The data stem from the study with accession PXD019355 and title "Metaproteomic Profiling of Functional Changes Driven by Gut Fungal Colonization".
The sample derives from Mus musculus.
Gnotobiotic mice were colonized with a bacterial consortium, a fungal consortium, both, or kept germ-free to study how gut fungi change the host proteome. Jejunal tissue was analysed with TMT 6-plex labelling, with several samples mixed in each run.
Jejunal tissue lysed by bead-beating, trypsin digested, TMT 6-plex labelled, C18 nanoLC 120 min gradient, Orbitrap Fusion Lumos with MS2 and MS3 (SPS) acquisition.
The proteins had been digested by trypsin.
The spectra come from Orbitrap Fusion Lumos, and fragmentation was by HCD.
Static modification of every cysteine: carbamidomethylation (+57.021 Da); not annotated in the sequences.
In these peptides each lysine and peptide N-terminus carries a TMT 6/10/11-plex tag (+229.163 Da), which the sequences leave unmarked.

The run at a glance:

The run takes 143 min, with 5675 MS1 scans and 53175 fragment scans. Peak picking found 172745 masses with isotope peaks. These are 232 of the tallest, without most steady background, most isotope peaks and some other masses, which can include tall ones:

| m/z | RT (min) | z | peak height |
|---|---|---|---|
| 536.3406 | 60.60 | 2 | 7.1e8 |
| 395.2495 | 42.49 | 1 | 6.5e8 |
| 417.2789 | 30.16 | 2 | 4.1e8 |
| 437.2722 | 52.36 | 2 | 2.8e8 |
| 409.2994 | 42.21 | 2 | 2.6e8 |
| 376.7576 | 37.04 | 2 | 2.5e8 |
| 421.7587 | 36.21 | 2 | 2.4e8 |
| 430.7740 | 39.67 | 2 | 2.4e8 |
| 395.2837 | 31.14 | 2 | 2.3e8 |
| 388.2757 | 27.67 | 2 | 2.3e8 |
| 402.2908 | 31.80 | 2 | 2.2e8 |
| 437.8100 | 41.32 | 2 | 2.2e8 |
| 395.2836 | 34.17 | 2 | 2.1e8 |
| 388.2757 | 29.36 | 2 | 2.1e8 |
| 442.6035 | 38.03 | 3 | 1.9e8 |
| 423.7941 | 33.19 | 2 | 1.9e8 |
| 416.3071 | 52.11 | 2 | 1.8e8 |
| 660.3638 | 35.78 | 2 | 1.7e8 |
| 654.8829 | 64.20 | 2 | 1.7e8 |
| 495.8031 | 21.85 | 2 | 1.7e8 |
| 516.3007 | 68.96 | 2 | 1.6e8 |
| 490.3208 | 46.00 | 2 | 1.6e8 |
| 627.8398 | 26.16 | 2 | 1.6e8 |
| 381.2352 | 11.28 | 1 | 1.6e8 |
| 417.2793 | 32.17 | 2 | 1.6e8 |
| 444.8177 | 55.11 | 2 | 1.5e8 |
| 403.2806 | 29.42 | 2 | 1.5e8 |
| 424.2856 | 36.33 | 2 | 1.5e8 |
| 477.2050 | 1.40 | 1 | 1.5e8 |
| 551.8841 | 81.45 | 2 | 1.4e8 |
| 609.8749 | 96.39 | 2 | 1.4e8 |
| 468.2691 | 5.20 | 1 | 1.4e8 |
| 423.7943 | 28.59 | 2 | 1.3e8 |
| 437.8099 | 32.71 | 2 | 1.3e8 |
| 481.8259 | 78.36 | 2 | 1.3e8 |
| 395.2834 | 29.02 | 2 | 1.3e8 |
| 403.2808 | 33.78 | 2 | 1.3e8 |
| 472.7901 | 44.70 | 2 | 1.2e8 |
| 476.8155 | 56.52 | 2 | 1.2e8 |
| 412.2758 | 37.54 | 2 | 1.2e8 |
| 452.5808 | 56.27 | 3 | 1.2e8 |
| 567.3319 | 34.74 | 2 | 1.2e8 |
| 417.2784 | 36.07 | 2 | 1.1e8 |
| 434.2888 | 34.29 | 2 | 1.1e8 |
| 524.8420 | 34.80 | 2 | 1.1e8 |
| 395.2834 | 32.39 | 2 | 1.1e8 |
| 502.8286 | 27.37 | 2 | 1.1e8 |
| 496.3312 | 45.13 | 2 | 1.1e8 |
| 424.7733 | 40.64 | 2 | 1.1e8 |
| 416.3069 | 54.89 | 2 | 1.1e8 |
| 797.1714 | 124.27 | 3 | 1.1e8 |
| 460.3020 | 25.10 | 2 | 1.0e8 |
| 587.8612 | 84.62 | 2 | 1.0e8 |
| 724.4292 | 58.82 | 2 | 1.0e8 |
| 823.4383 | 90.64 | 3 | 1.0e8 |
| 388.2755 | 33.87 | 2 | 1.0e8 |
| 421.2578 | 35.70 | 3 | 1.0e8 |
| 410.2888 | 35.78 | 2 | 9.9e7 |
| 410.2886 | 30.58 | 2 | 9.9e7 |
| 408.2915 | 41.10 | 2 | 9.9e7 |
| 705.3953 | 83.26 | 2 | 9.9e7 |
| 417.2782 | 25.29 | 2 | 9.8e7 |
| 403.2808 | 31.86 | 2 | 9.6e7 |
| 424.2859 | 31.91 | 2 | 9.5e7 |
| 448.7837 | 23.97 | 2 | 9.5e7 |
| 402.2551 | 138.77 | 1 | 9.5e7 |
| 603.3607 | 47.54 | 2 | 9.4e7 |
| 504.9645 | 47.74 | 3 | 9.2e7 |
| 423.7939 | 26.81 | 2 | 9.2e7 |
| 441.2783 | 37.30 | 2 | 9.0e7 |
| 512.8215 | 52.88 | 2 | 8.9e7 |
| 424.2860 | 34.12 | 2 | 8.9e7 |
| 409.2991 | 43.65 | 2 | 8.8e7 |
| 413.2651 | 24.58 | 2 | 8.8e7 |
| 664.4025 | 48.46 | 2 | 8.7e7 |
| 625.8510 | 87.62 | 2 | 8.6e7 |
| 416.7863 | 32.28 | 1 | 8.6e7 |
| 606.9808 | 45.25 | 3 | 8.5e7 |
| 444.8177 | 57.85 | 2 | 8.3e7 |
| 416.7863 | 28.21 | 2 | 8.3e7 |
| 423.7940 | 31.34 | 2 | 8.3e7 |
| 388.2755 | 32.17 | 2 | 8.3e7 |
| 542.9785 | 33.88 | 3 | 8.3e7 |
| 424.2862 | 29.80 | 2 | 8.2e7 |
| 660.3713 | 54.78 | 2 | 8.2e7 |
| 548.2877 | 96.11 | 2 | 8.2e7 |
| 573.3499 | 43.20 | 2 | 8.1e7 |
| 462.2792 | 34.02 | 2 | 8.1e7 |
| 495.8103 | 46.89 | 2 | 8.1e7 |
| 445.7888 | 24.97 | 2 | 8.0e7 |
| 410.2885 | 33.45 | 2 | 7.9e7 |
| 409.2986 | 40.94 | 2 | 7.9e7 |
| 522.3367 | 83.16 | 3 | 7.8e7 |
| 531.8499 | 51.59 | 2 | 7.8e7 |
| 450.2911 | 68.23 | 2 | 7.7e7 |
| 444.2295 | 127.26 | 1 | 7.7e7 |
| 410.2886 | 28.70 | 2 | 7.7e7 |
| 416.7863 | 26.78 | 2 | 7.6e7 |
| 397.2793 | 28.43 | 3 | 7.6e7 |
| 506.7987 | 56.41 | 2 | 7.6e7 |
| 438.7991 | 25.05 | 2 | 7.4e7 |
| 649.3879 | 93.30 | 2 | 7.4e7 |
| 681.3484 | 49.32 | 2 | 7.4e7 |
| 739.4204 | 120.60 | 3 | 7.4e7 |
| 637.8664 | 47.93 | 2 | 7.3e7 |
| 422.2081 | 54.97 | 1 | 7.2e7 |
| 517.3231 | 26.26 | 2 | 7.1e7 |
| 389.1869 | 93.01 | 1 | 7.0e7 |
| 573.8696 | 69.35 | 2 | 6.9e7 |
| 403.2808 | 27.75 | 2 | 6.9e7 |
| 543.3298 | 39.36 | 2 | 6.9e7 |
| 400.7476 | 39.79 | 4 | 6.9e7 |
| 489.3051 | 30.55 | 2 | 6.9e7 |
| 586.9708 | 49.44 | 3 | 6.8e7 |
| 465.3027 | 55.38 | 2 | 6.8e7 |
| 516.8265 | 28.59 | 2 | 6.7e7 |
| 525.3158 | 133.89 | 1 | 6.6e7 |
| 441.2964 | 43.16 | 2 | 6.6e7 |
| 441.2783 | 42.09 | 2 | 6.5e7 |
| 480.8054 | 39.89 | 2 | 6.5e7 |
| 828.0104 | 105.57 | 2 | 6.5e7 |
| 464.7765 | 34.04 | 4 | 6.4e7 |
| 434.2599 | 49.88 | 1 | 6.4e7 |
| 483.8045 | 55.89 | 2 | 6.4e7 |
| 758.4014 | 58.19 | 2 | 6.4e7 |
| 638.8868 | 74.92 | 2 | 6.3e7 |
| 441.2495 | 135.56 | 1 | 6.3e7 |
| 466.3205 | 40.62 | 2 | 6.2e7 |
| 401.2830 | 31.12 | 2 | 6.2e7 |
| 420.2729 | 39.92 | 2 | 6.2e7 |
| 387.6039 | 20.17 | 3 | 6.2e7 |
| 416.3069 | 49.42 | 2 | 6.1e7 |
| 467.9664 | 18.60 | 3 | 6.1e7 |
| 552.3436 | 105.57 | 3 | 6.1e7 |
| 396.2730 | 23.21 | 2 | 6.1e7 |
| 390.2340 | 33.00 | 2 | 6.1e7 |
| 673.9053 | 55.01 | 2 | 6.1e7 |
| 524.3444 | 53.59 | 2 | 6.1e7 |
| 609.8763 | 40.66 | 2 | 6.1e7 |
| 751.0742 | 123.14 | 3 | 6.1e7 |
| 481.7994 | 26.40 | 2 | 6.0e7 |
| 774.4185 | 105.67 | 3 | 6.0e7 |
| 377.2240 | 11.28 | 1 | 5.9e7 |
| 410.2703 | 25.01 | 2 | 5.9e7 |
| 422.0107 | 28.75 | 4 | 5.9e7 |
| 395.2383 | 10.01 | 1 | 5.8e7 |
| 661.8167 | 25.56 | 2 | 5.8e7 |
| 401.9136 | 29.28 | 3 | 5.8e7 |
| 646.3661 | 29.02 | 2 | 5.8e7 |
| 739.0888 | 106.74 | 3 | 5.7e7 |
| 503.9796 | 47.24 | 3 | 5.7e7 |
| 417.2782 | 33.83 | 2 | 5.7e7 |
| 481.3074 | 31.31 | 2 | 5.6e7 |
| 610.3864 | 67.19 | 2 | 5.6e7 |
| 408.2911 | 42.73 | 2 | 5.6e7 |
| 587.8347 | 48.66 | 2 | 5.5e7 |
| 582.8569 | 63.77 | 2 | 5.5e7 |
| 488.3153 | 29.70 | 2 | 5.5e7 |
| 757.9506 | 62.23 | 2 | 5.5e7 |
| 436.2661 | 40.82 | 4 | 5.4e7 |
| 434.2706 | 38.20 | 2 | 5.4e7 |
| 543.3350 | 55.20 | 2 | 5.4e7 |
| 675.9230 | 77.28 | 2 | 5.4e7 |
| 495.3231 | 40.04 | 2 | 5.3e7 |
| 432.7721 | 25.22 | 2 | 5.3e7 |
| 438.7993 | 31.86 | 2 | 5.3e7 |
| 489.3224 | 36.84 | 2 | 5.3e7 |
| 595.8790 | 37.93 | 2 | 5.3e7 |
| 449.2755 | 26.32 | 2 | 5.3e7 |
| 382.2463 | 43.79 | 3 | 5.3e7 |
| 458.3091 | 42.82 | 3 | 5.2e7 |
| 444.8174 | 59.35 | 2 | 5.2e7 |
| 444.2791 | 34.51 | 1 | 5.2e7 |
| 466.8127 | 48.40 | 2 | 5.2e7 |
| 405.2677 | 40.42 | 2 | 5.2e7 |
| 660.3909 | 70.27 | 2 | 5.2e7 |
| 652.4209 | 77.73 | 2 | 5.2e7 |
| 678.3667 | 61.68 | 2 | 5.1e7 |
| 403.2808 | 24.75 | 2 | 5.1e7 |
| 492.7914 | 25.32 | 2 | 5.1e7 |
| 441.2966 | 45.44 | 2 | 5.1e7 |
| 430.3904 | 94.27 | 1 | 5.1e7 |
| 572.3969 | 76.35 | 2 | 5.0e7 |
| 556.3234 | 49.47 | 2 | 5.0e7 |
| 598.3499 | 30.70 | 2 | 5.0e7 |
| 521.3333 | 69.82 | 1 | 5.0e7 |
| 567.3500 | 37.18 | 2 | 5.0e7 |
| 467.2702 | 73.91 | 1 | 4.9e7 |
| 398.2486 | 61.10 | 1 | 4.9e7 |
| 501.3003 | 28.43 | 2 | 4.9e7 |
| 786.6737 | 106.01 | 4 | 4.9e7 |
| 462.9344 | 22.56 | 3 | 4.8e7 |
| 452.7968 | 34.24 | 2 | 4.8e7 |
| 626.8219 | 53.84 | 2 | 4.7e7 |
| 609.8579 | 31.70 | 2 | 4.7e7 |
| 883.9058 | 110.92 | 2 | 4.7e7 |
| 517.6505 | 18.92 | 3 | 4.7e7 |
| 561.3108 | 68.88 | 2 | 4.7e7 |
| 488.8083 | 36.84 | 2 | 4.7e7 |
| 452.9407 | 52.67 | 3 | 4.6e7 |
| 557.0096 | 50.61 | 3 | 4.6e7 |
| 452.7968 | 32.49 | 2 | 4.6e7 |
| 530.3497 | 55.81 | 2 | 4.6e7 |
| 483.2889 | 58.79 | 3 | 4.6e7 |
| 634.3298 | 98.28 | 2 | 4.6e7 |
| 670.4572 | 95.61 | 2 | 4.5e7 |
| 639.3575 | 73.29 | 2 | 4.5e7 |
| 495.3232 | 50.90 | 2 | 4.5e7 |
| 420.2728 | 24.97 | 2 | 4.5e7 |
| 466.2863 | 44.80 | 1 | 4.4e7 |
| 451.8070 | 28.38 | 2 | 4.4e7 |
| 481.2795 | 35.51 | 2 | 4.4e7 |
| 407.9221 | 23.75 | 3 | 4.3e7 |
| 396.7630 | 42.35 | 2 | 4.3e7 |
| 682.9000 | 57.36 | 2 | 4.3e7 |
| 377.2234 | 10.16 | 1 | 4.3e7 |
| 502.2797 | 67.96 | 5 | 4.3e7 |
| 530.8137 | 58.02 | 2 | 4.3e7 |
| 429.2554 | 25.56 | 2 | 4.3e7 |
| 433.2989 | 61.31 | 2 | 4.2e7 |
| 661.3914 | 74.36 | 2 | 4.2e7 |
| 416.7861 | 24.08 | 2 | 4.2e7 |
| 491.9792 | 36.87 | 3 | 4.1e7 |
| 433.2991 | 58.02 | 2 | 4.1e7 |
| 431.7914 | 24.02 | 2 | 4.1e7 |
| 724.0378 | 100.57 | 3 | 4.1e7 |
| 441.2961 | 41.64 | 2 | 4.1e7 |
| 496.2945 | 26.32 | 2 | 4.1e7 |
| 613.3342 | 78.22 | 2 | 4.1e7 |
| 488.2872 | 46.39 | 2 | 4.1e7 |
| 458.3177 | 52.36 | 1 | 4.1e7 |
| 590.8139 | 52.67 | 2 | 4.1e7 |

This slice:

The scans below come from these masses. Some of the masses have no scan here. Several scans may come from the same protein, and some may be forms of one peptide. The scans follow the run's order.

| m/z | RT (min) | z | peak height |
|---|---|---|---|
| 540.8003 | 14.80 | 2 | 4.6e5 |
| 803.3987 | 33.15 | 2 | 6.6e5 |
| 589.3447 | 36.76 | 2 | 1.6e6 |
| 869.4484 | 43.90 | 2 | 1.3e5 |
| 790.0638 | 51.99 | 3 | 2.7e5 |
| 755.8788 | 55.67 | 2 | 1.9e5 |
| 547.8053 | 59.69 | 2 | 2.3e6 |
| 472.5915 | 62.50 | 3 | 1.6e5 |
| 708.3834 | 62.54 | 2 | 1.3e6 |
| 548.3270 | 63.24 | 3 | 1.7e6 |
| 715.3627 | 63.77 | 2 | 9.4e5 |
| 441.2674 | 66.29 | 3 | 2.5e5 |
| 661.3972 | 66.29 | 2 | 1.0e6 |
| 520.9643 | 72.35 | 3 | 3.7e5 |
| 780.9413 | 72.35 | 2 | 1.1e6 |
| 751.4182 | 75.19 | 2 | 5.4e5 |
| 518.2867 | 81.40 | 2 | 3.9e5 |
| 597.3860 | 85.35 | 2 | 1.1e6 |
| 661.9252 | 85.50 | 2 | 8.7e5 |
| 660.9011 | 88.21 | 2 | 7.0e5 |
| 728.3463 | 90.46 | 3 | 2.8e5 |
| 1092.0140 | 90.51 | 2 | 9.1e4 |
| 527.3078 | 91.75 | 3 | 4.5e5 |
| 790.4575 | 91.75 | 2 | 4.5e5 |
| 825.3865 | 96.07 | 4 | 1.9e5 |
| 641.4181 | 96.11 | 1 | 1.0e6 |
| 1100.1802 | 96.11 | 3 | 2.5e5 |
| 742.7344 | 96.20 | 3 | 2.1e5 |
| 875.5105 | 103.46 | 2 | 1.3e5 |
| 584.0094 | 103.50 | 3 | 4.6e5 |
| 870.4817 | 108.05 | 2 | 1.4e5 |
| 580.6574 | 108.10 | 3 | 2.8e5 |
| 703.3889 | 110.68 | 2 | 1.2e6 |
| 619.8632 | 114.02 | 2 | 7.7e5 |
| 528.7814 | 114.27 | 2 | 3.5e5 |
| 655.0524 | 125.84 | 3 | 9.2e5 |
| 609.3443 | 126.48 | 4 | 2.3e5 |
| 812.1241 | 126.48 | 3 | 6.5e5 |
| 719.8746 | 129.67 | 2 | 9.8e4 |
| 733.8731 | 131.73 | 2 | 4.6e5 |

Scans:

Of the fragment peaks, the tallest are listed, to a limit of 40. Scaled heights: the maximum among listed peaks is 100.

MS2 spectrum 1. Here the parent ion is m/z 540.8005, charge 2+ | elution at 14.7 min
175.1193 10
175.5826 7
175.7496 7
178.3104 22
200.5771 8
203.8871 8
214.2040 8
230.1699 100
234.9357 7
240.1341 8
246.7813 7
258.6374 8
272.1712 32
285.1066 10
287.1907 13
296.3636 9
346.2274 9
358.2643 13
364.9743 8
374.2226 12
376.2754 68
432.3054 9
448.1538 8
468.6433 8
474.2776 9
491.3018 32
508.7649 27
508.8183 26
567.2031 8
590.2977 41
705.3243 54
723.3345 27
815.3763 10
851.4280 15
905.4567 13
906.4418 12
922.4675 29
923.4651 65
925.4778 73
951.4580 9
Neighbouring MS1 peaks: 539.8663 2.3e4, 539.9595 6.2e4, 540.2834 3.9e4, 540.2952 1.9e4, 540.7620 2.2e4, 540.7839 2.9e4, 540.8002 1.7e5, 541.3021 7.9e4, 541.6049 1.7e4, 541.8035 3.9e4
Rank 1: unknown

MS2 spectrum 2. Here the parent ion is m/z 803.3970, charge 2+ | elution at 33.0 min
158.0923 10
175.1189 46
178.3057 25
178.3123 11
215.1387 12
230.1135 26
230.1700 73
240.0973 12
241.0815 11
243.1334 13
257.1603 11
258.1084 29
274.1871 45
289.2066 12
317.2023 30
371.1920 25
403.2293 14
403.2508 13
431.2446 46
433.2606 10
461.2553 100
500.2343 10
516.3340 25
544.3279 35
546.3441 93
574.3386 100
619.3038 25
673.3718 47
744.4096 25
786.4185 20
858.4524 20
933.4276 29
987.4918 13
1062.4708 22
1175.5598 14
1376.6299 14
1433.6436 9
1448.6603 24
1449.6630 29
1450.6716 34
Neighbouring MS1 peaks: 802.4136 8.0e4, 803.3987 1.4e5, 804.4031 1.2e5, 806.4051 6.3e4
Rank 1: SNIEANESEEVR
Est. probability: 99%
Source protein: Calpain small subunit 1 (Capns1, O88456)
What each peak is:
ion	m/z
y1-NH3	158.0923
y1	175.1189
internal IE-CO	215.1387
cleaved tag	230.1700
internal IE	243.1334
y2-NH3	257.1603
y2	274.1871
a1	289.2066
b1	317.2023
y3	403.2293
a2	403.2508
b2	431.2446
a3	516.3340
b3	544.3279
y5	619.3038
b4	673.3718
b5	744.4096
b6	858.4524
y8	933.4276
b7	987.4918
y9	1062.4708
y10	1175.5598

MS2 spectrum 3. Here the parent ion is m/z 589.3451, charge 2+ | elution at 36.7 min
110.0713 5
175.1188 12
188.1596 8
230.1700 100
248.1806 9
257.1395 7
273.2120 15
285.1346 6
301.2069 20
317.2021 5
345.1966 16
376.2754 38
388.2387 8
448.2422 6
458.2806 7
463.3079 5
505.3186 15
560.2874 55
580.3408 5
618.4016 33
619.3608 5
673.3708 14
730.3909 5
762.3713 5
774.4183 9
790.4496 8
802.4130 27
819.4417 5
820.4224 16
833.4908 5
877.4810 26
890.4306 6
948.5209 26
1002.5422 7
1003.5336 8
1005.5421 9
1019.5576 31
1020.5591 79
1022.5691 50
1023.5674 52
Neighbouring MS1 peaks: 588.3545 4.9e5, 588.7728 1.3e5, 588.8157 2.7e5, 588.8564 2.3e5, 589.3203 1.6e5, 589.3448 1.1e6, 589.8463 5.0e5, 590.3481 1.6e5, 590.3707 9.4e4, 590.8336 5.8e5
Rank 1: ASGDLEK
Est. probability: 98%
Source protein: Aspartate aminotransferase, cytoplasmic (Got1, P05201)
What each peak is:
ion	m/z
cleaved tag	230.1700
a1	273.2120
b1	301.2069
y1	376.2754
b2	388.2387
y2	505.3186
b4	560.2874
parent-H2O^2+	580.3408
y3	618.4016
b5	673.3708
a6	774.4183
y5	790.4496
b6	802.4130
y6	877.4810

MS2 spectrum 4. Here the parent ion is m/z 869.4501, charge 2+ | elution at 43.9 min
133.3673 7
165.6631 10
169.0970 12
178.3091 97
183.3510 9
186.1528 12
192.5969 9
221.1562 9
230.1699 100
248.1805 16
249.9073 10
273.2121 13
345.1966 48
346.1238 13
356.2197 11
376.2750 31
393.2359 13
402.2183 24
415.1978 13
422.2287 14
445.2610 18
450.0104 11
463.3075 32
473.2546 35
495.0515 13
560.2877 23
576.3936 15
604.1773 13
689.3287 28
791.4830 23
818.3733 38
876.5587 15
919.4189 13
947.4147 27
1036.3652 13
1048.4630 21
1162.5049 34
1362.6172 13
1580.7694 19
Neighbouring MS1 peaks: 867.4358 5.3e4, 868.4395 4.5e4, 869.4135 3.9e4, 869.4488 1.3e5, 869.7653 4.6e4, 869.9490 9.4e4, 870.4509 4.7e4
Rank 1: DGASEEETNLSK
Est. probability: 99%
Source protein: Carboxylesterase 1D (Ces1d, Q8VCT4)
What each peak is:
ion	m/z
cleaved tag	230.1699
b1	345.1966
internal SEE	346.1238
y1	376.2750
b2	402.2183
a3	445.2610
y2	463.3075
b3	473.2546
b4	560.2877
y3	576.3936
b5	689.3287
y5	791.4830
b6	818.3733
a7	919.4189
b7	947.4147
b8	1048.4630
b9	1162.5049
b11	1362.6172

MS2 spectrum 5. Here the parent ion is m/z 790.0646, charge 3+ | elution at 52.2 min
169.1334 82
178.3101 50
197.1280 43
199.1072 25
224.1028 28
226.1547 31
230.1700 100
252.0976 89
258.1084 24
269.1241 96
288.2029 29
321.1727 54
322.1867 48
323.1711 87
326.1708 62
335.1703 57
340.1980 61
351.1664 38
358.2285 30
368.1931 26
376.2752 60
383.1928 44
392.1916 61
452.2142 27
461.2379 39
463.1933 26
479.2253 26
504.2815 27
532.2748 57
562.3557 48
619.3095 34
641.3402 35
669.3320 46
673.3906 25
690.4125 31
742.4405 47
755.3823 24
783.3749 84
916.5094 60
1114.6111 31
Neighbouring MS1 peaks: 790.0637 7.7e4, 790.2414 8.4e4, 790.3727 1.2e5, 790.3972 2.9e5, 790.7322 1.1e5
Rank 1: ACAHNPTGTDPTPEQWK
Est. probability: 99%
Source protein: Aspartate aminotransferase, cytoplasmic (Got1, P05201)
What each peak is:
ion	m/z
cleaved tag	230.1700
b4^2+	335.1703
y1	376.2752
b5^2+	392.1916
b2	461.2379
a3	504.2815
b3	532.2748
y2	562.3557
a4	641.3402
b4	669.3320
y3-NH3	673.3906
y3	690.4125
a5	755.3823
b5	783.3749
y5	916.5094
y7	1114.6111

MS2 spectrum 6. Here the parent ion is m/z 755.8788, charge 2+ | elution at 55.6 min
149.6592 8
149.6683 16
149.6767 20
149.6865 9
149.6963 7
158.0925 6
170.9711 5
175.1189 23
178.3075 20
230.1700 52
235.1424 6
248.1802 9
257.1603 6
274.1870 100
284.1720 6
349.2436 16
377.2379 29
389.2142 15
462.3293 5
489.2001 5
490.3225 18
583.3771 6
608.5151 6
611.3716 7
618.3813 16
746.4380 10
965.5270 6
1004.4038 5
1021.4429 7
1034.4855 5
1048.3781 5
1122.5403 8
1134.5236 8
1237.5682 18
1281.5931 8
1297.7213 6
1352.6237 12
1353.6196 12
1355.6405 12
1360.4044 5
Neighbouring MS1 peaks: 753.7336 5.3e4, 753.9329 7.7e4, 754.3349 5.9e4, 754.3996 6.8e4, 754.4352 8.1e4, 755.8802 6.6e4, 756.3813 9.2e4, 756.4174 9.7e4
Rank 1: FIQQCTDDVR
Est. probability: 99%
Source protein: Coactosin-like protein (Cotl1, Q9CQI6)
What each peak is:
ion	m/z
y1-NH3	158.0925
y1	175.1189
cleaved tag	230.1700
y2-NH3	257.1603
y2	274.1870
a1	349.2436
b1	377.2379
y3	389.2142
a2	462.3293
b2	490.3225
b3	618.3813
b4	746.4380
y8-NH3	1004.4038
y8	1021.4429
b7	1122.5403
y9	1134.5236
b8	1237.5682

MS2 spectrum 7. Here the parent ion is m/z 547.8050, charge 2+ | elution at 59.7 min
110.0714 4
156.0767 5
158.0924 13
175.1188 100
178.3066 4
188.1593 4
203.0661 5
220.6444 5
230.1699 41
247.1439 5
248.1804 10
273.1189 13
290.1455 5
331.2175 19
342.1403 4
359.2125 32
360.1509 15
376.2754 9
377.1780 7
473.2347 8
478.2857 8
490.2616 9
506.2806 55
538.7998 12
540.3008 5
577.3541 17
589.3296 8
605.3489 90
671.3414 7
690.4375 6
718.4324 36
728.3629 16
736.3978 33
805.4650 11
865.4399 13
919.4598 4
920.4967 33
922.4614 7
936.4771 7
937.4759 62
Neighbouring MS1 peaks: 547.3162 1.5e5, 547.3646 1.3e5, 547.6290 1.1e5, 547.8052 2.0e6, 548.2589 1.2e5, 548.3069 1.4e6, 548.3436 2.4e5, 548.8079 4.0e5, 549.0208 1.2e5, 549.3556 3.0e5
Rank 1: EFVISDR
Est. probability: 99%
Source protein: Coactosin-like protein (Cotl1, Q9CQI6)
What each peak is:
ion	m/z
y1-NH3	158.0924
y1	175.1188
internal SD	203.0661
cleaved tag	230.1699
internal FV	247.1439
y2-NH3	273.1189
y2	290.1455
a1	331.2175
b1	359.2125
y3-NH3	360.1509
y3	377.1780
y4-NH3	473.2347
a2	478.2857
y4	490.2616
b2	506.2806
parent-H2O^2+	538.7998
a3	577.3541
y5	589.3296
b3	605.3489
a4	690.4375
b4	718.4324
y6	736.3978
b5	805.4650
b6	920.4967

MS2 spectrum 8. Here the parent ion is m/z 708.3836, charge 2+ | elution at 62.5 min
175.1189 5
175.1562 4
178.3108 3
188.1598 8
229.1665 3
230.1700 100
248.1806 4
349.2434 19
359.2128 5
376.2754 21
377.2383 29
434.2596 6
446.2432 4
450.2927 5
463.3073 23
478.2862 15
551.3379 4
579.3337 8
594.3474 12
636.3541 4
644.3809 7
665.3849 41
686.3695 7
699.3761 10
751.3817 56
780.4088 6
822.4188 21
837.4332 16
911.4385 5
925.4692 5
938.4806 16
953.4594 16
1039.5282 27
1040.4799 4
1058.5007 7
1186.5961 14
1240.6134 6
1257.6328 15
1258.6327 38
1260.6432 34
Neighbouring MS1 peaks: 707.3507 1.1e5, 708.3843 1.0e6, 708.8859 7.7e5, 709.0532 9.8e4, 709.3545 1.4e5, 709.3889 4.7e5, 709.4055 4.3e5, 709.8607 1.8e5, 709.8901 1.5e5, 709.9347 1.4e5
Rank 1: FTTGDAMSK
Est. probability: 99%
Source protein: Coactosin-like protein (Cotl1, Q9CQI6)
What each peak is:
ion	m/z
cleaved tag	230.1700
a1	349.2434
y1	376.2754
b1	377.2383
a2	450.2927
y2	463.3073
b2	478.2862
a3	551.3379
b3	579.3337
y3	594.3474
b4	636.3541
y4	665.3849
parent-H2O^2+	699.3761
b5	751.3817
y5	780.4088
b6	822.4188
y6	837.4332
a7	925.4692
y7	938.4806
b7	953.4594
y8	1039.5282

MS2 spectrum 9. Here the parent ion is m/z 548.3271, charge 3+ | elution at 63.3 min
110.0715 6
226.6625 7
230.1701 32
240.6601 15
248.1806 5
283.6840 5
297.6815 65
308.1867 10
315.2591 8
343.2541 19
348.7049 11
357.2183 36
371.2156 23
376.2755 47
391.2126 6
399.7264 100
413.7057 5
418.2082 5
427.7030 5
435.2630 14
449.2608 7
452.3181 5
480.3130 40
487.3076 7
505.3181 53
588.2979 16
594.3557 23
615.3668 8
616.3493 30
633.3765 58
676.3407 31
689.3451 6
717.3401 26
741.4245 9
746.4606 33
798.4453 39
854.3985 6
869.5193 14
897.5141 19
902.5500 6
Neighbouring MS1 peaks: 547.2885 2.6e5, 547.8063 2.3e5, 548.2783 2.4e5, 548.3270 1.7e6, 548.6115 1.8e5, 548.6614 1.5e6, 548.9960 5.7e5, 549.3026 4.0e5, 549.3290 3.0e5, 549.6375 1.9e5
Rank 1: IHNFGVIQEK
Est. probability: 99%
Source protein: Very long-chain specific acyl-CoA dehydrogenase, mitochondrial (Acadvl, P50544)
What each peak is:
ion	m/z
H immonium	110.0715
cleaved tag	230.1701
b2^2+	240.6601
b3^2+	297.6815
y3-H2O^2+	308.1867
a1	315.2591
b1	343.2541
b4^2+	371.2156
y1	376.2755
b5-NH3^2+	391.2126
b5^2+	399.7264
internal NFGV	418.2082
b6^2+	449.2608
a2	452.3181
b2	480.3130
y2-H2O	487.3076
y2	505.3181
b3	594.3557
y3-H2O	615.3668
y3-NH3	616.3493
y3	633.3765
b4	741.4245
y4	746.4606
b5	798.4453
a6	869.5193
b6	897.5141
y6	902.5500
Further peaks fit a co-eluting peptide: WGDEHIPGSPYR/3 at m/z 548.28, with b3 588.2979, y6 676.3407, b4 717.3401, b5 854.3985

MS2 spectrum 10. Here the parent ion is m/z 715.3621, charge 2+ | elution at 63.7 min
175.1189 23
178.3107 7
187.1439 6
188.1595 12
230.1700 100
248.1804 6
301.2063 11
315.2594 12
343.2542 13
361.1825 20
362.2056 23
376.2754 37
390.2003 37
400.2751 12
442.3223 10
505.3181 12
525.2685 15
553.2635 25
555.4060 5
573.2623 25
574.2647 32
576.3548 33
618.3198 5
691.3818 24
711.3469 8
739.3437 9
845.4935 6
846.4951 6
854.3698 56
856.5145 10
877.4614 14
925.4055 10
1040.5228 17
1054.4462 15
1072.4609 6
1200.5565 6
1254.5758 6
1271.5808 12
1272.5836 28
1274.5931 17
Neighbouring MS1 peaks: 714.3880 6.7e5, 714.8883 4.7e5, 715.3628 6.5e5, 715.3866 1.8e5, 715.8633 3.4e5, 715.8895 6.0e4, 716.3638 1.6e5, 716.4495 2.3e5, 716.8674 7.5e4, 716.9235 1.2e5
Rank 1: CYWDAEK
Est. probability: 99%
Source protein: Aspartate aminotransferase, cytoplasmic (Got1, P05201)
What each peak is:
ion	m/z
cleaved tag	230.1700
a1	362.2056
y1	376.2754
b1	390.2003
y2	505.3181
a2	525.2685
b2	553.2635
y3	576.3548
y4	691.3818
a3	711.3469
b3	739.3437
b4	854.3698
y5	877.4614
b5	925.4055
y6	1040.5228
b6	1054.4462

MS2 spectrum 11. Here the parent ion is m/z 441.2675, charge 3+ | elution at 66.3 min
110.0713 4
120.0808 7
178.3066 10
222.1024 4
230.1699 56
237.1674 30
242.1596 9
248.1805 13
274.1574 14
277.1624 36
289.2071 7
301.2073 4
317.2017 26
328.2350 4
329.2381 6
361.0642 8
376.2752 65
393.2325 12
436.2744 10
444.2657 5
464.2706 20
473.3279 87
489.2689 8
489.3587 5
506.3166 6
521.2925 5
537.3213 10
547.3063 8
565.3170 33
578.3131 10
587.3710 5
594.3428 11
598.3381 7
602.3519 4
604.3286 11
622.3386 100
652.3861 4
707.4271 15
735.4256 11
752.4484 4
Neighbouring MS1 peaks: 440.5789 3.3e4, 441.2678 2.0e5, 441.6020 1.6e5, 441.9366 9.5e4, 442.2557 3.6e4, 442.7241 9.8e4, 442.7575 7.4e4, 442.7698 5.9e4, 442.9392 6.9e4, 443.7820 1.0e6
Rank 1: SFTGLNPK
Est. probability: 99%
Source protein: Aspartate aminotransferase, cytoplasmic (Got1, P05201)
What each peak is:
ion	m/z
F immonium	120.0808
cleaved tag	230.1699
y2^2+	237.1674
a1	289.2071
b1	317.2017
y1	376.2752
a2	436.2744
b2	464.2706
y2	473.3279
a3	537.3213
b3-H2O	547.3063
b3	565.3170
y3	587.3710
a4	594.3428
b4-H2O	604.3286
b4	622.3386
a5	707.4271
b5	735.4256

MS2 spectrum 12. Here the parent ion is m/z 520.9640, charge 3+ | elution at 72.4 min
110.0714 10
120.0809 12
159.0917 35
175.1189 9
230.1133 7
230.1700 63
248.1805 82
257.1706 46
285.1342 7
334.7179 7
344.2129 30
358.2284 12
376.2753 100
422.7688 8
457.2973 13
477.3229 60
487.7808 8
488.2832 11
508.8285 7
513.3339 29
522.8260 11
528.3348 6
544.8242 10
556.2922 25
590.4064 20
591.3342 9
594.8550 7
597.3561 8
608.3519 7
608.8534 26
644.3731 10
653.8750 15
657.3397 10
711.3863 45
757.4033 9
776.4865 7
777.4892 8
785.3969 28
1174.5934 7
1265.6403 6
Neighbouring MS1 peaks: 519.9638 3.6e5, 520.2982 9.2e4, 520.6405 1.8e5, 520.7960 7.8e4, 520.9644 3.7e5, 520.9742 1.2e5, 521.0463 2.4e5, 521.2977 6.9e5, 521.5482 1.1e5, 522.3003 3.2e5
Rank 1: NPDTQWITK
Est. probability: 99%
Source protein: Large ribosomal subunit protein eL15 (Rpl15, Q9CZM2)
What each peak is:
ion	m/z
W immonium	159.0917
cleaved tag	230.1700
b1	344.2129
y1	376.2753
y2	477.3229
b3	556.2922
y3	590.4064
b4	657.3397
a5	757.4033
y4	776.4865
b5	785.3969

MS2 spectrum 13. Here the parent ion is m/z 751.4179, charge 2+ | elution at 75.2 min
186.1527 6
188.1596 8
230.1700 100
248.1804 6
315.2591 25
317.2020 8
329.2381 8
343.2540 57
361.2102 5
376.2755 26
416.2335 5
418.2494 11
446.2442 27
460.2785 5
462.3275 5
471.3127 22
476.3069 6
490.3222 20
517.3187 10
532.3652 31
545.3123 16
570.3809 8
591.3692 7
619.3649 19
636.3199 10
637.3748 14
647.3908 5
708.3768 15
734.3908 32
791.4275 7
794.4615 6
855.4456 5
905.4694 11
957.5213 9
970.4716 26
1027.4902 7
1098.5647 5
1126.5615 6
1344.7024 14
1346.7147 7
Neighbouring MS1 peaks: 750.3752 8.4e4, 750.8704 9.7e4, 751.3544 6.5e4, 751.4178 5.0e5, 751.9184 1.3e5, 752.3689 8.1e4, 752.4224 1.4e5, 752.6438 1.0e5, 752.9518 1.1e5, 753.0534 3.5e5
Rank 1: SEVYFDGVK
Est. probability: 99%
Source protein: Very long-chain specific acyl-CoA dehydrogenase, mitochondrial (Acadvl, P50544)
What each peak is:
ion	m/z
cleaved tag	230.1700
b1	317.2020
y1	376.2755
a2	418.2494
b2	446.2442
a3	517.3187
y3	532.3652
b3	545.3123
y4	647.3908
b4	708.3768
y5	794.4615
b5	855.4456
y6	957.5213
b6	970.4716
b7	1027.4902
a8	1098.5647
b8	1126.5615

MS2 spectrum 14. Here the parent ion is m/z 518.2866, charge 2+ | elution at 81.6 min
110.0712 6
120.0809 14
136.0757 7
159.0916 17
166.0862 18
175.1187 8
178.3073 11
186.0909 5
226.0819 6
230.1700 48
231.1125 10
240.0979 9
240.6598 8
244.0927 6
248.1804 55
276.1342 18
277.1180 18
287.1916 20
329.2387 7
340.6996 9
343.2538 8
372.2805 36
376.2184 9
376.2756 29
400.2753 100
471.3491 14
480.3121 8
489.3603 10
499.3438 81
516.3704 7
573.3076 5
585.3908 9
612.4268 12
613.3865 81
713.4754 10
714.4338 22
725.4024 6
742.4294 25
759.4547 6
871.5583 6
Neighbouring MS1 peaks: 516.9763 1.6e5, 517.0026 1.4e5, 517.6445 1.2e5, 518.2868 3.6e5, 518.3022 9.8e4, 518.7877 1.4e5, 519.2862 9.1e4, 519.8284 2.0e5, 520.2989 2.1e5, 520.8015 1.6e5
Rank 1: GIVNEQF
Est. probability: 99%
Source protein: Very long-chain specific acyl-CoA dehydrogenase, mitochondrial (Acadvl, P50544)
What each peak is:
ion	m/z
F immonium	120.0809
y1	166.0862
internal NE-H2O	226.0819
cleaved tag	230.1700
internal NE	244.0927
y2-H2O	276.1342
y2-NH3	277.1180
b1	287.1916
a2	372.2805
b2	400.2753
a3	471.3491
b3	499.3438
a4	585.3908
b4	613.3865
a5	714.4338
b5-NH3	725.4024
b5	742.4294

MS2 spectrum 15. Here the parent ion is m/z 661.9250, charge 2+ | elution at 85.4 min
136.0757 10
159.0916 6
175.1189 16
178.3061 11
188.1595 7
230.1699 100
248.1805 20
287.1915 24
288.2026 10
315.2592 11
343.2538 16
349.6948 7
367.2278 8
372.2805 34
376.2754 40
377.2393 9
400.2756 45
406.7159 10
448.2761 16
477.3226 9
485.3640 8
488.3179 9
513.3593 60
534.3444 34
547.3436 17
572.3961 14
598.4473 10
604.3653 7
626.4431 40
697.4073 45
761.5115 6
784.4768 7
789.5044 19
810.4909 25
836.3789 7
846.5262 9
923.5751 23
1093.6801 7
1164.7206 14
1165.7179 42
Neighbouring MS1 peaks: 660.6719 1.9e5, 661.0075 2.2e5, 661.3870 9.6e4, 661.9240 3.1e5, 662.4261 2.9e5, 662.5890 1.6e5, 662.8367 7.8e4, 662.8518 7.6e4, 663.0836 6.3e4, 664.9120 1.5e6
Rank 1: GILLYGTK
Est. probability: 99%
Source protein: Very long-chain specific acyl-CoA dehydrogenase, mitochondrial (Acadvl, P50544)
What each peak is:
ion	m/z
Y immonium	136.0757
cleaved tag	230.1699
b1	287.1915
a2	372.2805
y1	376.2754
b2	400.2756
y2	477.3226
a3	485.3640
b3	513.3593
y3	534.3444
a4	598.4473
b4	626.4431
y4	697.4073
a5	761.5115
b5	789.5044
y5	810.4909
b6	846.5262
y6	923.5751

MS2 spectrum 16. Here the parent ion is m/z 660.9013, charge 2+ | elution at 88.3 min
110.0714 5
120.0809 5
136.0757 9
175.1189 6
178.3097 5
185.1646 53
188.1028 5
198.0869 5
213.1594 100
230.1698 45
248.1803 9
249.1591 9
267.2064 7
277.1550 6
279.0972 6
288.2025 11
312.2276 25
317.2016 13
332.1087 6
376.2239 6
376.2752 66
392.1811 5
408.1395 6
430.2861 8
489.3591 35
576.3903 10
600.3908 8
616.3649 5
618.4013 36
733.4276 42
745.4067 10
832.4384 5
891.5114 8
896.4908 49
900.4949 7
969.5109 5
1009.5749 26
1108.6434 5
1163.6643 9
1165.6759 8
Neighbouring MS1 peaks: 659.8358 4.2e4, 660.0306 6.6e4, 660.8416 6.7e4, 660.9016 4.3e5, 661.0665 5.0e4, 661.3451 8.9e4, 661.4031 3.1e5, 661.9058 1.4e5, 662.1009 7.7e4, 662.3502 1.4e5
Rank 1: unknown

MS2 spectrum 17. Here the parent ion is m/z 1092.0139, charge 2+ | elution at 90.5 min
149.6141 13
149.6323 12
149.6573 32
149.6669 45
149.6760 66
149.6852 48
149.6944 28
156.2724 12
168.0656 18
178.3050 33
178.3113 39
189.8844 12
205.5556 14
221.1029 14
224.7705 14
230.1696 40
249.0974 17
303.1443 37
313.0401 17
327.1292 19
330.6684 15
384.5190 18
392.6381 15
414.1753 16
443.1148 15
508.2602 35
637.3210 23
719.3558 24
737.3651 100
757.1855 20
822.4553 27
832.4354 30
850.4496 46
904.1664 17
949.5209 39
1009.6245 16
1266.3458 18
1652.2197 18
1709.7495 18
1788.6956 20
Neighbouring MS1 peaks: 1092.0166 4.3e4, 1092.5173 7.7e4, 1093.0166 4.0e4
Rank 1: YDGATIVPGDQGADYQHF
Est. probability: 90%
Source protein: Coactosin-like protein (Cotl1, Q9CQI6)
What each peak is:
ion	m/z
cleaved tag	230.1696
y2	303.1443
y3-NH3	414.1753
b2	508.2602
b5-H2O	719.3558
b5	737.3651
a6	822.4553
b6-H2O	832.4354
b6	850.4496
b7	949.5209

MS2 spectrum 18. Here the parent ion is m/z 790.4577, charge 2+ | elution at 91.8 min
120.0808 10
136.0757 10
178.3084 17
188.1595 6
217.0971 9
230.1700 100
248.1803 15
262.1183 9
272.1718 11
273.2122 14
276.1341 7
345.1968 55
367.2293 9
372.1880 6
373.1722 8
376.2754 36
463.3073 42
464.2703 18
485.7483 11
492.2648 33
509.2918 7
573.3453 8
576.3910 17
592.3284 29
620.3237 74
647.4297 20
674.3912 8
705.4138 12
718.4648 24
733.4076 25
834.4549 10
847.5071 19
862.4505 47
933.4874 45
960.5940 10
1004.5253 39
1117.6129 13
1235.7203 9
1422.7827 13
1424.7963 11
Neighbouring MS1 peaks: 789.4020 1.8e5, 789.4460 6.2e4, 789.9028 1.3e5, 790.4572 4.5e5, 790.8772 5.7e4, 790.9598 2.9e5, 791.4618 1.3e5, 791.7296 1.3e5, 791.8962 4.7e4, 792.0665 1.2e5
Rank 1: DFQIEAAISK
Est. probability: 99%
Source protein: Very long-chain specific acyl-CoA dehydrogenase, mitochondrial (Acadvl, P50544)
What each peak is:
ion	m/z
F immonium	120.0808
cleaved tag	230.1700
internal FQ	276.1341
b1	345.1968
y1	376.2754
y2	463.3073
a2	464.2703
b2	492.2648
y3	576.3910
a3	592.3284
b3	620.3237
y4	647.4297
a4	705.4138
y5	718.4648
b4	733.4076
a5	834.4549
y6	847.5071
b5	862.4505
b6	933.4874
y7	960.5940
b7	1004.5253
b8	1117.6129
y9	1235.7203

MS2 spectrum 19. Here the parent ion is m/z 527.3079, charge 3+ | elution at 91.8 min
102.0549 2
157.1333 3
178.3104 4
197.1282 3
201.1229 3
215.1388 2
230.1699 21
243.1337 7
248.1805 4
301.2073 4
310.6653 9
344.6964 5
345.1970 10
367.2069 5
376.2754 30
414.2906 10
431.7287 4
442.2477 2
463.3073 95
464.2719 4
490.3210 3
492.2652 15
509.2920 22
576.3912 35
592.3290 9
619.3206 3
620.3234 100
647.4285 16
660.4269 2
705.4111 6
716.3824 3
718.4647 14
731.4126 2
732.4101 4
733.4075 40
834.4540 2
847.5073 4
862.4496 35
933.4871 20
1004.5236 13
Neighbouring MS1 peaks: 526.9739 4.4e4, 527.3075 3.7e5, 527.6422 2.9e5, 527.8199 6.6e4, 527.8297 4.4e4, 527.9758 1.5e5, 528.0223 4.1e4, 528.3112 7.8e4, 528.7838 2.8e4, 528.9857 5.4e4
Same neutral mass as scan 18, in a different charge state and at about the same time. The peaks in common include that scan's b6, b7, y1, y2, y3, y4, y5 and y6.
Rank 1: DFQIEAAISK
Est. probability: 99%
Source protein: Very long-chain specific acyl-CoA dehydrogenase, mitochondrial (Acadvl, P50544)
What each peak is:
ion	m/z
E immonium	102.0549
internal IS	201.1229
internal IE-CO	215.1388
cleaved tag	230.1699
internal IE	243.1337
b1	345.1970
y1	376.2754
y2	463.3073
a2	464.2719
b2	492.2652
y3	576.3912
a3	592.3290
b3	620.3234
y4	647.4285
a4	705.4111
b4-NH3	716.3824
y5	718.4647
b4	733.4075
a5	834.4540
y6	847.5073
b5	862.4496
b6	933.4871
b7	1004.5236

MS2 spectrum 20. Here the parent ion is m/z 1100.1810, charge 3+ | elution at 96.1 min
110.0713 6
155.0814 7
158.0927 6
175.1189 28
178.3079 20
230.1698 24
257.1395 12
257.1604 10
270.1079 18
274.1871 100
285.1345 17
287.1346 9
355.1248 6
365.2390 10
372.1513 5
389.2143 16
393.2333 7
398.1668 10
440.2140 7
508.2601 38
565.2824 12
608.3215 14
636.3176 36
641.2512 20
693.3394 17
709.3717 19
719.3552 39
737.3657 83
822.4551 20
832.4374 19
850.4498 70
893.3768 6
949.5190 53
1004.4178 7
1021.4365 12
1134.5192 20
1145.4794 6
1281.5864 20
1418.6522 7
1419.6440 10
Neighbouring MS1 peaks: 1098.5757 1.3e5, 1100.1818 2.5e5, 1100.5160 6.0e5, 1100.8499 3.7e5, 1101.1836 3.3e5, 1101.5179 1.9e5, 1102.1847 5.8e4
Against scan 17, this peptide measures about 1115.51 Da heavier. The peaks in common include that scan's b2, b5, b6 and b7. Moved by the same mass: that scan's y2 to 1418.6522 (y11 here).
Rank 1: YDGATIVPGDQGADYQHFIQQCTDDVR
Est. probability: 99%
Source protein: Coactosin-like protein (Cotl1, Q9CQI6)
What each peak is:
ion	m/z
H immonium	110.0713
internal PG	155.0814
y1-NH3	158.0927
y1	175.1189
cleaved tag	230.1698
internal HF-CO	257.1395
y2-NH3	257.1604
internal PGD	270.1079
y2	274.1871
internal HF	285.1345
a1	365.2390
internal DQGA	372.1513
y3	389.2143
b1	393.2333
internal PGDQ	398.1668
b2	508.2601
b3	565.2824
a4	608.3215
b4	636.3176
a5	709.3717
b5-H2O	719.3552
b5	737.3657
a6	822.4551
b6-H2O	832.4374
b6	850.4498
y7	893.3768
b7	949.5190
y8-NH3	1004.4178
y8	1021.4365
y9	1134.5192
y10	1281.5864
y11	1418.6522
y11 M+1	1419.6440

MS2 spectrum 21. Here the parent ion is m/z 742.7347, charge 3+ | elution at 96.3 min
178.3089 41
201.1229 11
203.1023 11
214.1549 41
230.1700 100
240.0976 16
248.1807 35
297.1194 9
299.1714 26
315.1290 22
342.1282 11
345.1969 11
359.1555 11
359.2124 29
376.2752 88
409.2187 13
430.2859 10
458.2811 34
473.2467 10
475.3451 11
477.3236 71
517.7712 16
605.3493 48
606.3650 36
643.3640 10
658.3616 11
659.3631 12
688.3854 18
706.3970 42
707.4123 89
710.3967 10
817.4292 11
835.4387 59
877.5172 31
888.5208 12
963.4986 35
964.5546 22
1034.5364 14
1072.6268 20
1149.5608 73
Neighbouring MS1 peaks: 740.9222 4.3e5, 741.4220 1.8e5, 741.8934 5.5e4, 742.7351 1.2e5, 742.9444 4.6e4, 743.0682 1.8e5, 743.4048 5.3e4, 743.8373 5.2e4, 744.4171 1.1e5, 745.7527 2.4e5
Rank 1: EVFTEQADLSGITETK
Est. probability: 99%
Source protein: Serine protease inhibitor A3K (Serpina3k, P07759)
What each peak is:
ion	m/z
internal LS	201.1229
cleaved tag	230.1700
internal QAD	315.1290
internal TEQ	359.1555
b1	359.2124
y1	376.2752
a2	430.2859
b2	458.2811
y2	477.3236
b3	605.3493
y3	606.3650
b4-H2O	688.3854
b4	706.3970
y4	707.4123
b5-H2O	817.4292
b5	835.4387
y6	877.5172
b6	963.4986
y7	964.5546
b7	1034.5364
b8	1149.5608

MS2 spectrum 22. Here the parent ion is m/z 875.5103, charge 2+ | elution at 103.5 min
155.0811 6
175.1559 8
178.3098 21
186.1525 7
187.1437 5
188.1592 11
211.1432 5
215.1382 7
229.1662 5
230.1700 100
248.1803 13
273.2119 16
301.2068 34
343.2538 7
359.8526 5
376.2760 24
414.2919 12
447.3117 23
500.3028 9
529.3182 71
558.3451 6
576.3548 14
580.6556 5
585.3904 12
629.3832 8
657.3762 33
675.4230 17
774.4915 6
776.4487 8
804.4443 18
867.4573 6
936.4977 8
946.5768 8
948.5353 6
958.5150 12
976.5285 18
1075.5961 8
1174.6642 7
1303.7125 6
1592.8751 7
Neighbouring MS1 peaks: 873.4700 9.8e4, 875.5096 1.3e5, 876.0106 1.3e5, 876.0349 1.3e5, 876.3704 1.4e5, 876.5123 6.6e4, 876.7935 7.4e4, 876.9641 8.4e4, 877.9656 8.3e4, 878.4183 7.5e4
Rank 1: ALDQFATVVEAK
Est. probability: 99%
Source protein: Very long-chain specific acyl-CoA dehydrogenase, mitochondrial (Acadvl, P50544)
What each peak is:
ion	m/z
cleaved tag	230.1700
a1	273.2119
b1	301.2068
y1	376.2760
b2	414.2919
y2	447.3117
b3	529.3182
y3-H2O	558.3451
y3	576.3548
a4	629.3832
b4	657.3762
y4	675.4230
y5	774.4915
a5	776.4487
b5	804.4443
y7	946.5768
a7	948.5353
b7-H2O	958.5150
b7	976.5285
b8	1075.5961
b9	1174.6642
b10	1303.7125

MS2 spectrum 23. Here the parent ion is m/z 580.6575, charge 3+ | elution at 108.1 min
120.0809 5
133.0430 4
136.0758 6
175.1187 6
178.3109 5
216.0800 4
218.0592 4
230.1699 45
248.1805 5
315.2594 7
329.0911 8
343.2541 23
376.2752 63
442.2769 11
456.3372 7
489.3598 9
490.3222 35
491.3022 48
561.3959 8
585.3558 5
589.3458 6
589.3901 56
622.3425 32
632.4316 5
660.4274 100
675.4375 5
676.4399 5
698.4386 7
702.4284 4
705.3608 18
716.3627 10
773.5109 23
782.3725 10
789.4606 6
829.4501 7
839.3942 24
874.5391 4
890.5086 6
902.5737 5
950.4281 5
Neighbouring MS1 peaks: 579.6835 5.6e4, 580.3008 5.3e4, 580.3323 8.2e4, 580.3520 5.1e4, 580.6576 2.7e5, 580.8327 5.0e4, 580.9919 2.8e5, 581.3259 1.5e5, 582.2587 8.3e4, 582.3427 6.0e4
Rank 1: LFVALQGCMDK
Est. probability: 99%
Source protein: Very long-chain specific acyl-CoA dehydrogenase, mitochondrial (Acadvl, P50544)
What each peak is:
ion	m/z
F immonium	120.0809
C(cam) immonium	133.0430
internal GC	218.0592
cleaved tag	230.1699
a1	315.2594
b1	343.2541
y1	376.2752
b2	490.3222
y2	491.3022
a3	561.3959
b3	589.3901
y3	622.3425
a4	632.4316
b4	660.4274
b5	773.5109
y4	782.3725
y5	839.3942
y6-NH3	950.4281

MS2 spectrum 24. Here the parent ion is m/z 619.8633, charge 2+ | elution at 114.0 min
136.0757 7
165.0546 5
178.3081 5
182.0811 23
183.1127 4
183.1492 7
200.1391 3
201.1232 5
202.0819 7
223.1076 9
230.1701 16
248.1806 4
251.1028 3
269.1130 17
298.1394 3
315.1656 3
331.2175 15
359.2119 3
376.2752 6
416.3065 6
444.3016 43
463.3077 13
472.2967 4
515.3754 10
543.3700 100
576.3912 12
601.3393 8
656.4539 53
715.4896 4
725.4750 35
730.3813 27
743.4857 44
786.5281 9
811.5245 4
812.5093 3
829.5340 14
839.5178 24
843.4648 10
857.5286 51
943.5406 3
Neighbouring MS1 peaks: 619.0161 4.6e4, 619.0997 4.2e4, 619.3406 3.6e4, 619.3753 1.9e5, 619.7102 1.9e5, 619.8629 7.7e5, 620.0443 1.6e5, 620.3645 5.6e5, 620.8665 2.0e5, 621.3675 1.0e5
Rank 1: no confident match

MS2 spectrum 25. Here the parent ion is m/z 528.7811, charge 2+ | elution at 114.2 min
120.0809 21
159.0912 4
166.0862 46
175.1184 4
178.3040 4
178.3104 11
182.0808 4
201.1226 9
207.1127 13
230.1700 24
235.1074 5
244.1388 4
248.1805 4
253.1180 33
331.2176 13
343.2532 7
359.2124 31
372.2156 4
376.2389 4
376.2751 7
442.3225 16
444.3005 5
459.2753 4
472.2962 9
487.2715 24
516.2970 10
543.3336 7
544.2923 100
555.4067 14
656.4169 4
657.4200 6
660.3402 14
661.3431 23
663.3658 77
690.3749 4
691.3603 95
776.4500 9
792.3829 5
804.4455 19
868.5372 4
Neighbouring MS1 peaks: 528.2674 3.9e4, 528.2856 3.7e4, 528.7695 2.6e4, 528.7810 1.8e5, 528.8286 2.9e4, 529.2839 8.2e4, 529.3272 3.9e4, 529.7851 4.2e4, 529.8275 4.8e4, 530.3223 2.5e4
Rank 1: EQGFLSF
Est. probability: 99%
Source protein: ADP/ATP translocase 1 (Slc25a4, P48962)
What each peak is:
ion	m/z
F immonium	120.0809
y1	166.0862
internal LS	201.1226
cleaved tag	230.1700
y2-H2O	235.1074
y2	253.1180
a1	331.2176
b1	359.2124
a2	459.2753
b2	487.2715
a3	516.2970
b3	544.2923
a4	663.3658
b4	691.3603
a5	776.4500
b5	804.4455

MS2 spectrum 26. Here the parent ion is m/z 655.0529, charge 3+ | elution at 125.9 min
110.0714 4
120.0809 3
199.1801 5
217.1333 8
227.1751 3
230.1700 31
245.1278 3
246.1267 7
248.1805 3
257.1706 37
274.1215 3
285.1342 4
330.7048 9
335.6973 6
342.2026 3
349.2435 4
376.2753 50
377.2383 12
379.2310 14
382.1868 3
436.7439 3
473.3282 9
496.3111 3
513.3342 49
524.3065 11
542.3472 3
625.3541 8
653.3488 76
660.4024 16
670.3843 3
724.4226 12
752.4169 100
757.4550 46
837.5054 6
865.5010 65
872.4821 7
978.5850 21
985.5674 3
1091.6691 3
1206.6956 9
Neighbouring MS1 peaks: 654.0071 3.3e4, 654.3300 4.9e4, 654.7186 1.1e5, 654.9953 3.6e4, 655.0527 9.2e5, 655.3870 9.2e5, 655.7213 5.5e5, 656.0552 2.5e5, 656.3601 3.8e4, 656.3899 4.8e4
Rank 1: FFEVILIDPFHK
Est. probability: 99%
Source protein: Large ribosomal subunit protein eL15 (Rpl15, Q9CZM2)
What each peak is:
ion	m/z
H immonium	110.0714
F immonium	120.0809
internal IL-CO	199.1801
internal PF-CO	217.1333
internal IL	227.1751
cleaved tag	230.1700
internal PF	245.1278
y2^2+	257.1706
internal FH	285.1342
y3^2+	330.7048
internal EVI	342.2026
a1	349.2435
y1	376.2753
b1	377.2383
y4^2+	379.2310
internal PFH	382.1868
y5^2+	436.7439
a2	496.3111
y2	513.3342
b2	524.3065
a3	625.3541
b3	653.3488
y3	660.4024
a4	724.4226
b4	752.4169
y4	757.4550
a5	837.5054
b5	865.5010
y5	872.4821
b6	978.5850
y6	985.5674
b7	1091.6691
b8	1206.6956

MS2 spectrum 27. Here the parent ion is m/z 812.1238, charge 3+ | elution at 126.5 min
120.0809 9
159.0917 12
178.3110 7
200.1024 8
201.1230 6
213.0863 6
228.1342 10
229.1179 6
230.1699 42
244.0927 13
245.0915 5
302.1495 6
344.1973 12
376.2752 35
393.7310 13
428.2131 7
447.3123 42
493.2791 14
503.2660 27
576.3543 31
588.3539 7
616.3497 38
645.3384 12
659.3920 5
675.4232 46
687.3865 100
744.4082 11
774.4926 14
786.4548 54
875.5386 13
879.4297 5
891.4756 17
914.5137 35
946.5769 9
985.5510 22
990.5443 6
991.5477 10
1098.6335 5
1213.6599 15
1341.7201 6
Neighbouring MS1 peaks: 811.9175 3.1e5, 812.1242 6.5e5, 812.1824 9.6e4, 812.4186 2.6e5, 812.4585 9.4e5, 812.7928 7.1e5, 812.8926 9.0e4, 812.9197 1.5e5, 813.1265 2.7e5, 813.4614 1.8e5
Relative to scan 22, this peptide measures about 684.34 Da heavier. Recurring here: that scan's y1, y2, y3, y4, y5 and y7. Moved by the same mass: scan 22's b1 to 985.5510 (b8 here), b2 to 1098.6335 (b9 here), b3 to 1213.6599 (b10 here), b4 to 1341.7201 (b11 here).
Rank 1: SGELAVQALDQFATVVEAK
Est. probability: 99%
Source protein: Very long-chain specific acyl-CoA dehydrogenase, mitochondrial (Acadvl, P50544)
What each peak is:
ion	m/z
F immonium	120.0809
internal QA	200.1024
internal TV	201.1230
internal VQ	228.1342
internal LD	229.1179
cleaved tag	230.1699
internal DQ	244.0927
y1	376.2752
internal QALD	428.2131
y2	447.3123
b3	503.2660
y3	576.3543
a4	588.3539
b4	616.3497
a5	659.3920
y4	675.4232
b5	687.3865
y5	774.4926
b6	786.4548
y6	875.5386
b7	914.5137
y7	946.5769
b8	985.5510
b9	1098.6335
b10	1213.6599
b11	1341.7201

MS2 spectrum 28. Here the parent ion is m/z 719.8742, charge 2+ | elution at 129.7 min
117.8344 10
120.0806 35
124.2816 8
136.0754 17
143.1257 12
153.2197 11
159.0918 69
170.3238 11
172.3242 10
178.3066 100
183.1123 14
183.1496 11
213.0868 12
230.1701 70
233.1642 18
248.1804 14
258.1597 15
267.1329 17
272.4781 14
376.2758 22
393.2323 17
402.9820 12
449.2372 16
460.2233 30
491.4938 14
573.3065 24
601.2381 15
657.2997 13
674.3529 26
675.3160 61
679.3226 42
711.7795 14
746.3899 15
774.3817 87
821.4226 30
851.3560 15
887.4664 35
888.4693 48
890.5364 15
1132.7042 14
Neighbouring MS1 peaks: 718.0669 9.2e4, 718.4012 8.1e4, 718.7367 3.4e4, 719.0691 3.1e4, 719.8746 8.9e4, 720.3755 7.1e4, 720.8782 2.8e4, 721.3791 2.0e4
Rank 1: DDGSAVIWVTF
Est. probability: 99%
Source protein: Coactosin-like protein (Cotl1, Q9CQI6)
What each peak is:
ion	m/z
F immonium	120.0806
W immonium	159.0918
cleaved tag	230.1701
y2	267.1329
b2	460.2233
b5-H2O	657.2997
b5	675.3160
a6	746.3899
b6	774.3817
b7	887.4664

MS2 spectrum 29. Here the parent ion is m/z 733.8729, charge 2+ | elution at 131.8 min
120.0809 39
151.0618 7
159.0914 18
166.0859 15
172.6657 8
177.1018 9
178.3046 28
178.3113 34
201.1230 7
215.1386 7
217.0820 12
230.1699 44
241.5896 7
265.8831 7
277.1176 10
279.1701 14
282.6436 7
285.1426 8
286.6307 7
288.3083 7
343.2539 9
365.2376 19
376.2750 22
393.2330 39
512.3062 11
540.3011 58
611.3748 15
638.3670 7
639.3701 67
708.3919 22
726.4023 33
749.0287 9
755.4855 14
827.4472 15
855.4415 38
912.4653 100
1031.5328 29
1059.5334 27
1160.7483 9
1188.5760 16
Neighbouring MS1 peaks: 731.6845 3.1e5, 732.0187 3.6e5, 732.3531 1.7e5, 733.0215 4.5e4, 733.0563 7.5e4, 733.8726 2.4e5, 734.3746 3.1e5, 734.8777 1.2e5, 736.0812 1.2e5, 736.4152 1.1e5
Rank 1: YFVSEGFELF
Est. probability: 99%
Source protein: Aspartate aminotransferase, cytoplasmic (Got1, P05201)
What each peak is:
ion	m/z
F immonium	120.0809
y1	166.0859
internal SE	217.0820
cleaved tag	230.1699
internal FE	277.1176
y2	279.1701
a1	365.2376
b1	393.2330
a2	512.3062
b2	540.3011
a3	611.3748
b3	639.3701
b4-H2O	708.3919
b4	726.4023
a5	827.4472
b5	855.4415
b6	912.4653
a7	1031.5328
b7	1059.5334
b8	1188.5760

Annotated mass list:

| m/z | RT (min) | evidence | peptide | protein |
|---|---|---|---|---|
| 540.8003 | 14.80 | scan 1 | unassigned | - |
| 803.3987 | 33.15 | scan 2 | SNIEANESEEVR | Capns1 |
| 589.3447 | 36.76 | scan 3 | ASGDLEK | Got1 |
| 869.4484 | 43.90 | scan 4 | DGASEEETNLSK | Ces1d |
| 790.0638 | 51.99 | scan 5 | ACAHNPTGTDPTPEQWK | Got1 |
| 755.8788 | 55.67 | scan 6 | FIQQCTDDVR | Cotl1 |
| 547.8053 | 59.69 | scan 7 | EFVISDR | Cotl1 |
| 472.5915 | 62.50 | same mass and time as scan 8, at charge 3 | FTTGDAMSK | Cotl1 |
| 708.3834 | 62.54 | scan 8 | FTTGDAMSK | Cotl1 |
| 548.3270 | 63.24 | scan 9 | IHNFGVIQEK | Acadvl |
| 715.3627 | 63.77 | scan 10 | CYWDAEK | Got1 |
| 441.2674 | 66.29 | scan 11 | SFTGLNPK | Got1 |
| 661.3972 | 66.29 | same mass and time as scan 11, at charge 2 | SFTGLNPK | Got1 |
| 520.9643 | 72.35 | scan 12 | NPDTQWITK | Rpl15 |
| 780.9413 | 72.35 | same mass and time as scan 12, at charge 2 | NPDTQWITK | Rpl15 |
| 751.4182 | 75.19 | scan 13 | SEVYFDGVK | Acadvl |
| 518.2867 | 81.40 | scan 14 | GIVNEQF | Acadvl |
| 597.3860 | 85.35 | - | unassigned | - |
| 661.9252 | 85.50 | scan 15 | GILLYGTK | Acadvl |
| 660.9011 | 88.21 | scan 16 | unassigned | - |
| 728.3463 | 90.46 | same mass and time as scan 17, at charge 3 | YDGATIVPGDQGADYQHF | Cotl1 |
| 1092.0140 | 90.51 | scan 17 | YDGATIVPGDQGADYQHF | Cotl1 |
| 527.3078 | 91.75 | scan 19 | DFQIEAAISK | Acadvl |
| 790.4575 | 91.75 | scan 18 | DFQIEAAISK | Acadvl |
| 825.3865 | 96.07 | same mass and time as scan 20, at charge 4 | YDGATIVPGDQGADYQHFIQQCTDDVR | Cotl1 |
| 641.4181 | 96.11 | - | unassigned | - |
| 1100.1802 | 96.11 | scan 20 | YDGATIVPGDQGADYQHFIQQCTDDVR | Cotl1 |
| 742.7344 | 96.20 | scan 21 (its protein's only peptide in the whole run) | EVFTEQADLSGITETK | Serpina3k (rests on one peptide) |
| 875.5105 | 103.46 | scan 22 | ALDQFATVVEAK | Acadvl |
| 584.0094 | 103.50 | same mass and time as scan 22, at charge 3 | ALDQFATVVEAK | Acadvl |
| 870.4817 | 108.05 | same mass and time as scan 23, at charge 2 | LFVALQGCMDK | Acadvl |
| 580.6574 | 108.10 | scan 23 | LFVALQGCMDK | Acadvl |
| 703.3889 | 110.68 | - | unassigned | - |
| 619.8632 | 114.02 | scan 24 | unassigned | - |
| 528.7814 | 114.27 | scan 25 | EQGFLSF | Slc25a4 |
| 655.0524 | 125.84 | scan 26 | FFEVILIDPFHK | Rpl15 |
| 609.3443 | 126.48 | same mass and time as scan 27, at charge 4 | SGELAVQALDQFATVVEAK | Acadvl |
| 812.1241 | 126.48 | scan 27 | SGELAVQALDQFATVVEAK | Acadvl |
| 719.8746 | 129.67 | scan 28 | DDGSAVIWVTF | Cotl1 |
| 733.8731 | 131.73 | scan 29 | YFVSEGFELF | Got1 |

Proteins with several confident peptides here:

- Scans 3, 5, 10, 11 and 29: 5 peptides of Aspartate aminotransferase, cytoplasmic (Got1, P05201). These scans cover residues 160-166, 191-207, 230-236, 243-252 and 362-369 of its 413 residues.
- Scans 6, 7, 8, 17, 20 and 28: 6 peptides of Coactosin-like protein (Cotl1, Q9CQI6). These scans cover residues 19-29, 31-57, 64-72 and 111-117 of its 142 residues.
- Scans 9, 13, 14, 15, 18, 19, 22, 23 and 27: 8 peptides of Very long-chain specific acyl-CoA dehydrogenase, mitochondrial (Acadvl, P50544). These scans cover residues 189-196, 309-317, 374-383, 411-420, 471-481, 533-551 and 558-564 of its 656 residues.
- Scans 12 and 26: 2 peptides of Large ribosomal subunit protein eL15 (Rpl15, Q9CZM2). These scans cover residues 129-140 and 145-153 of its 204 residues.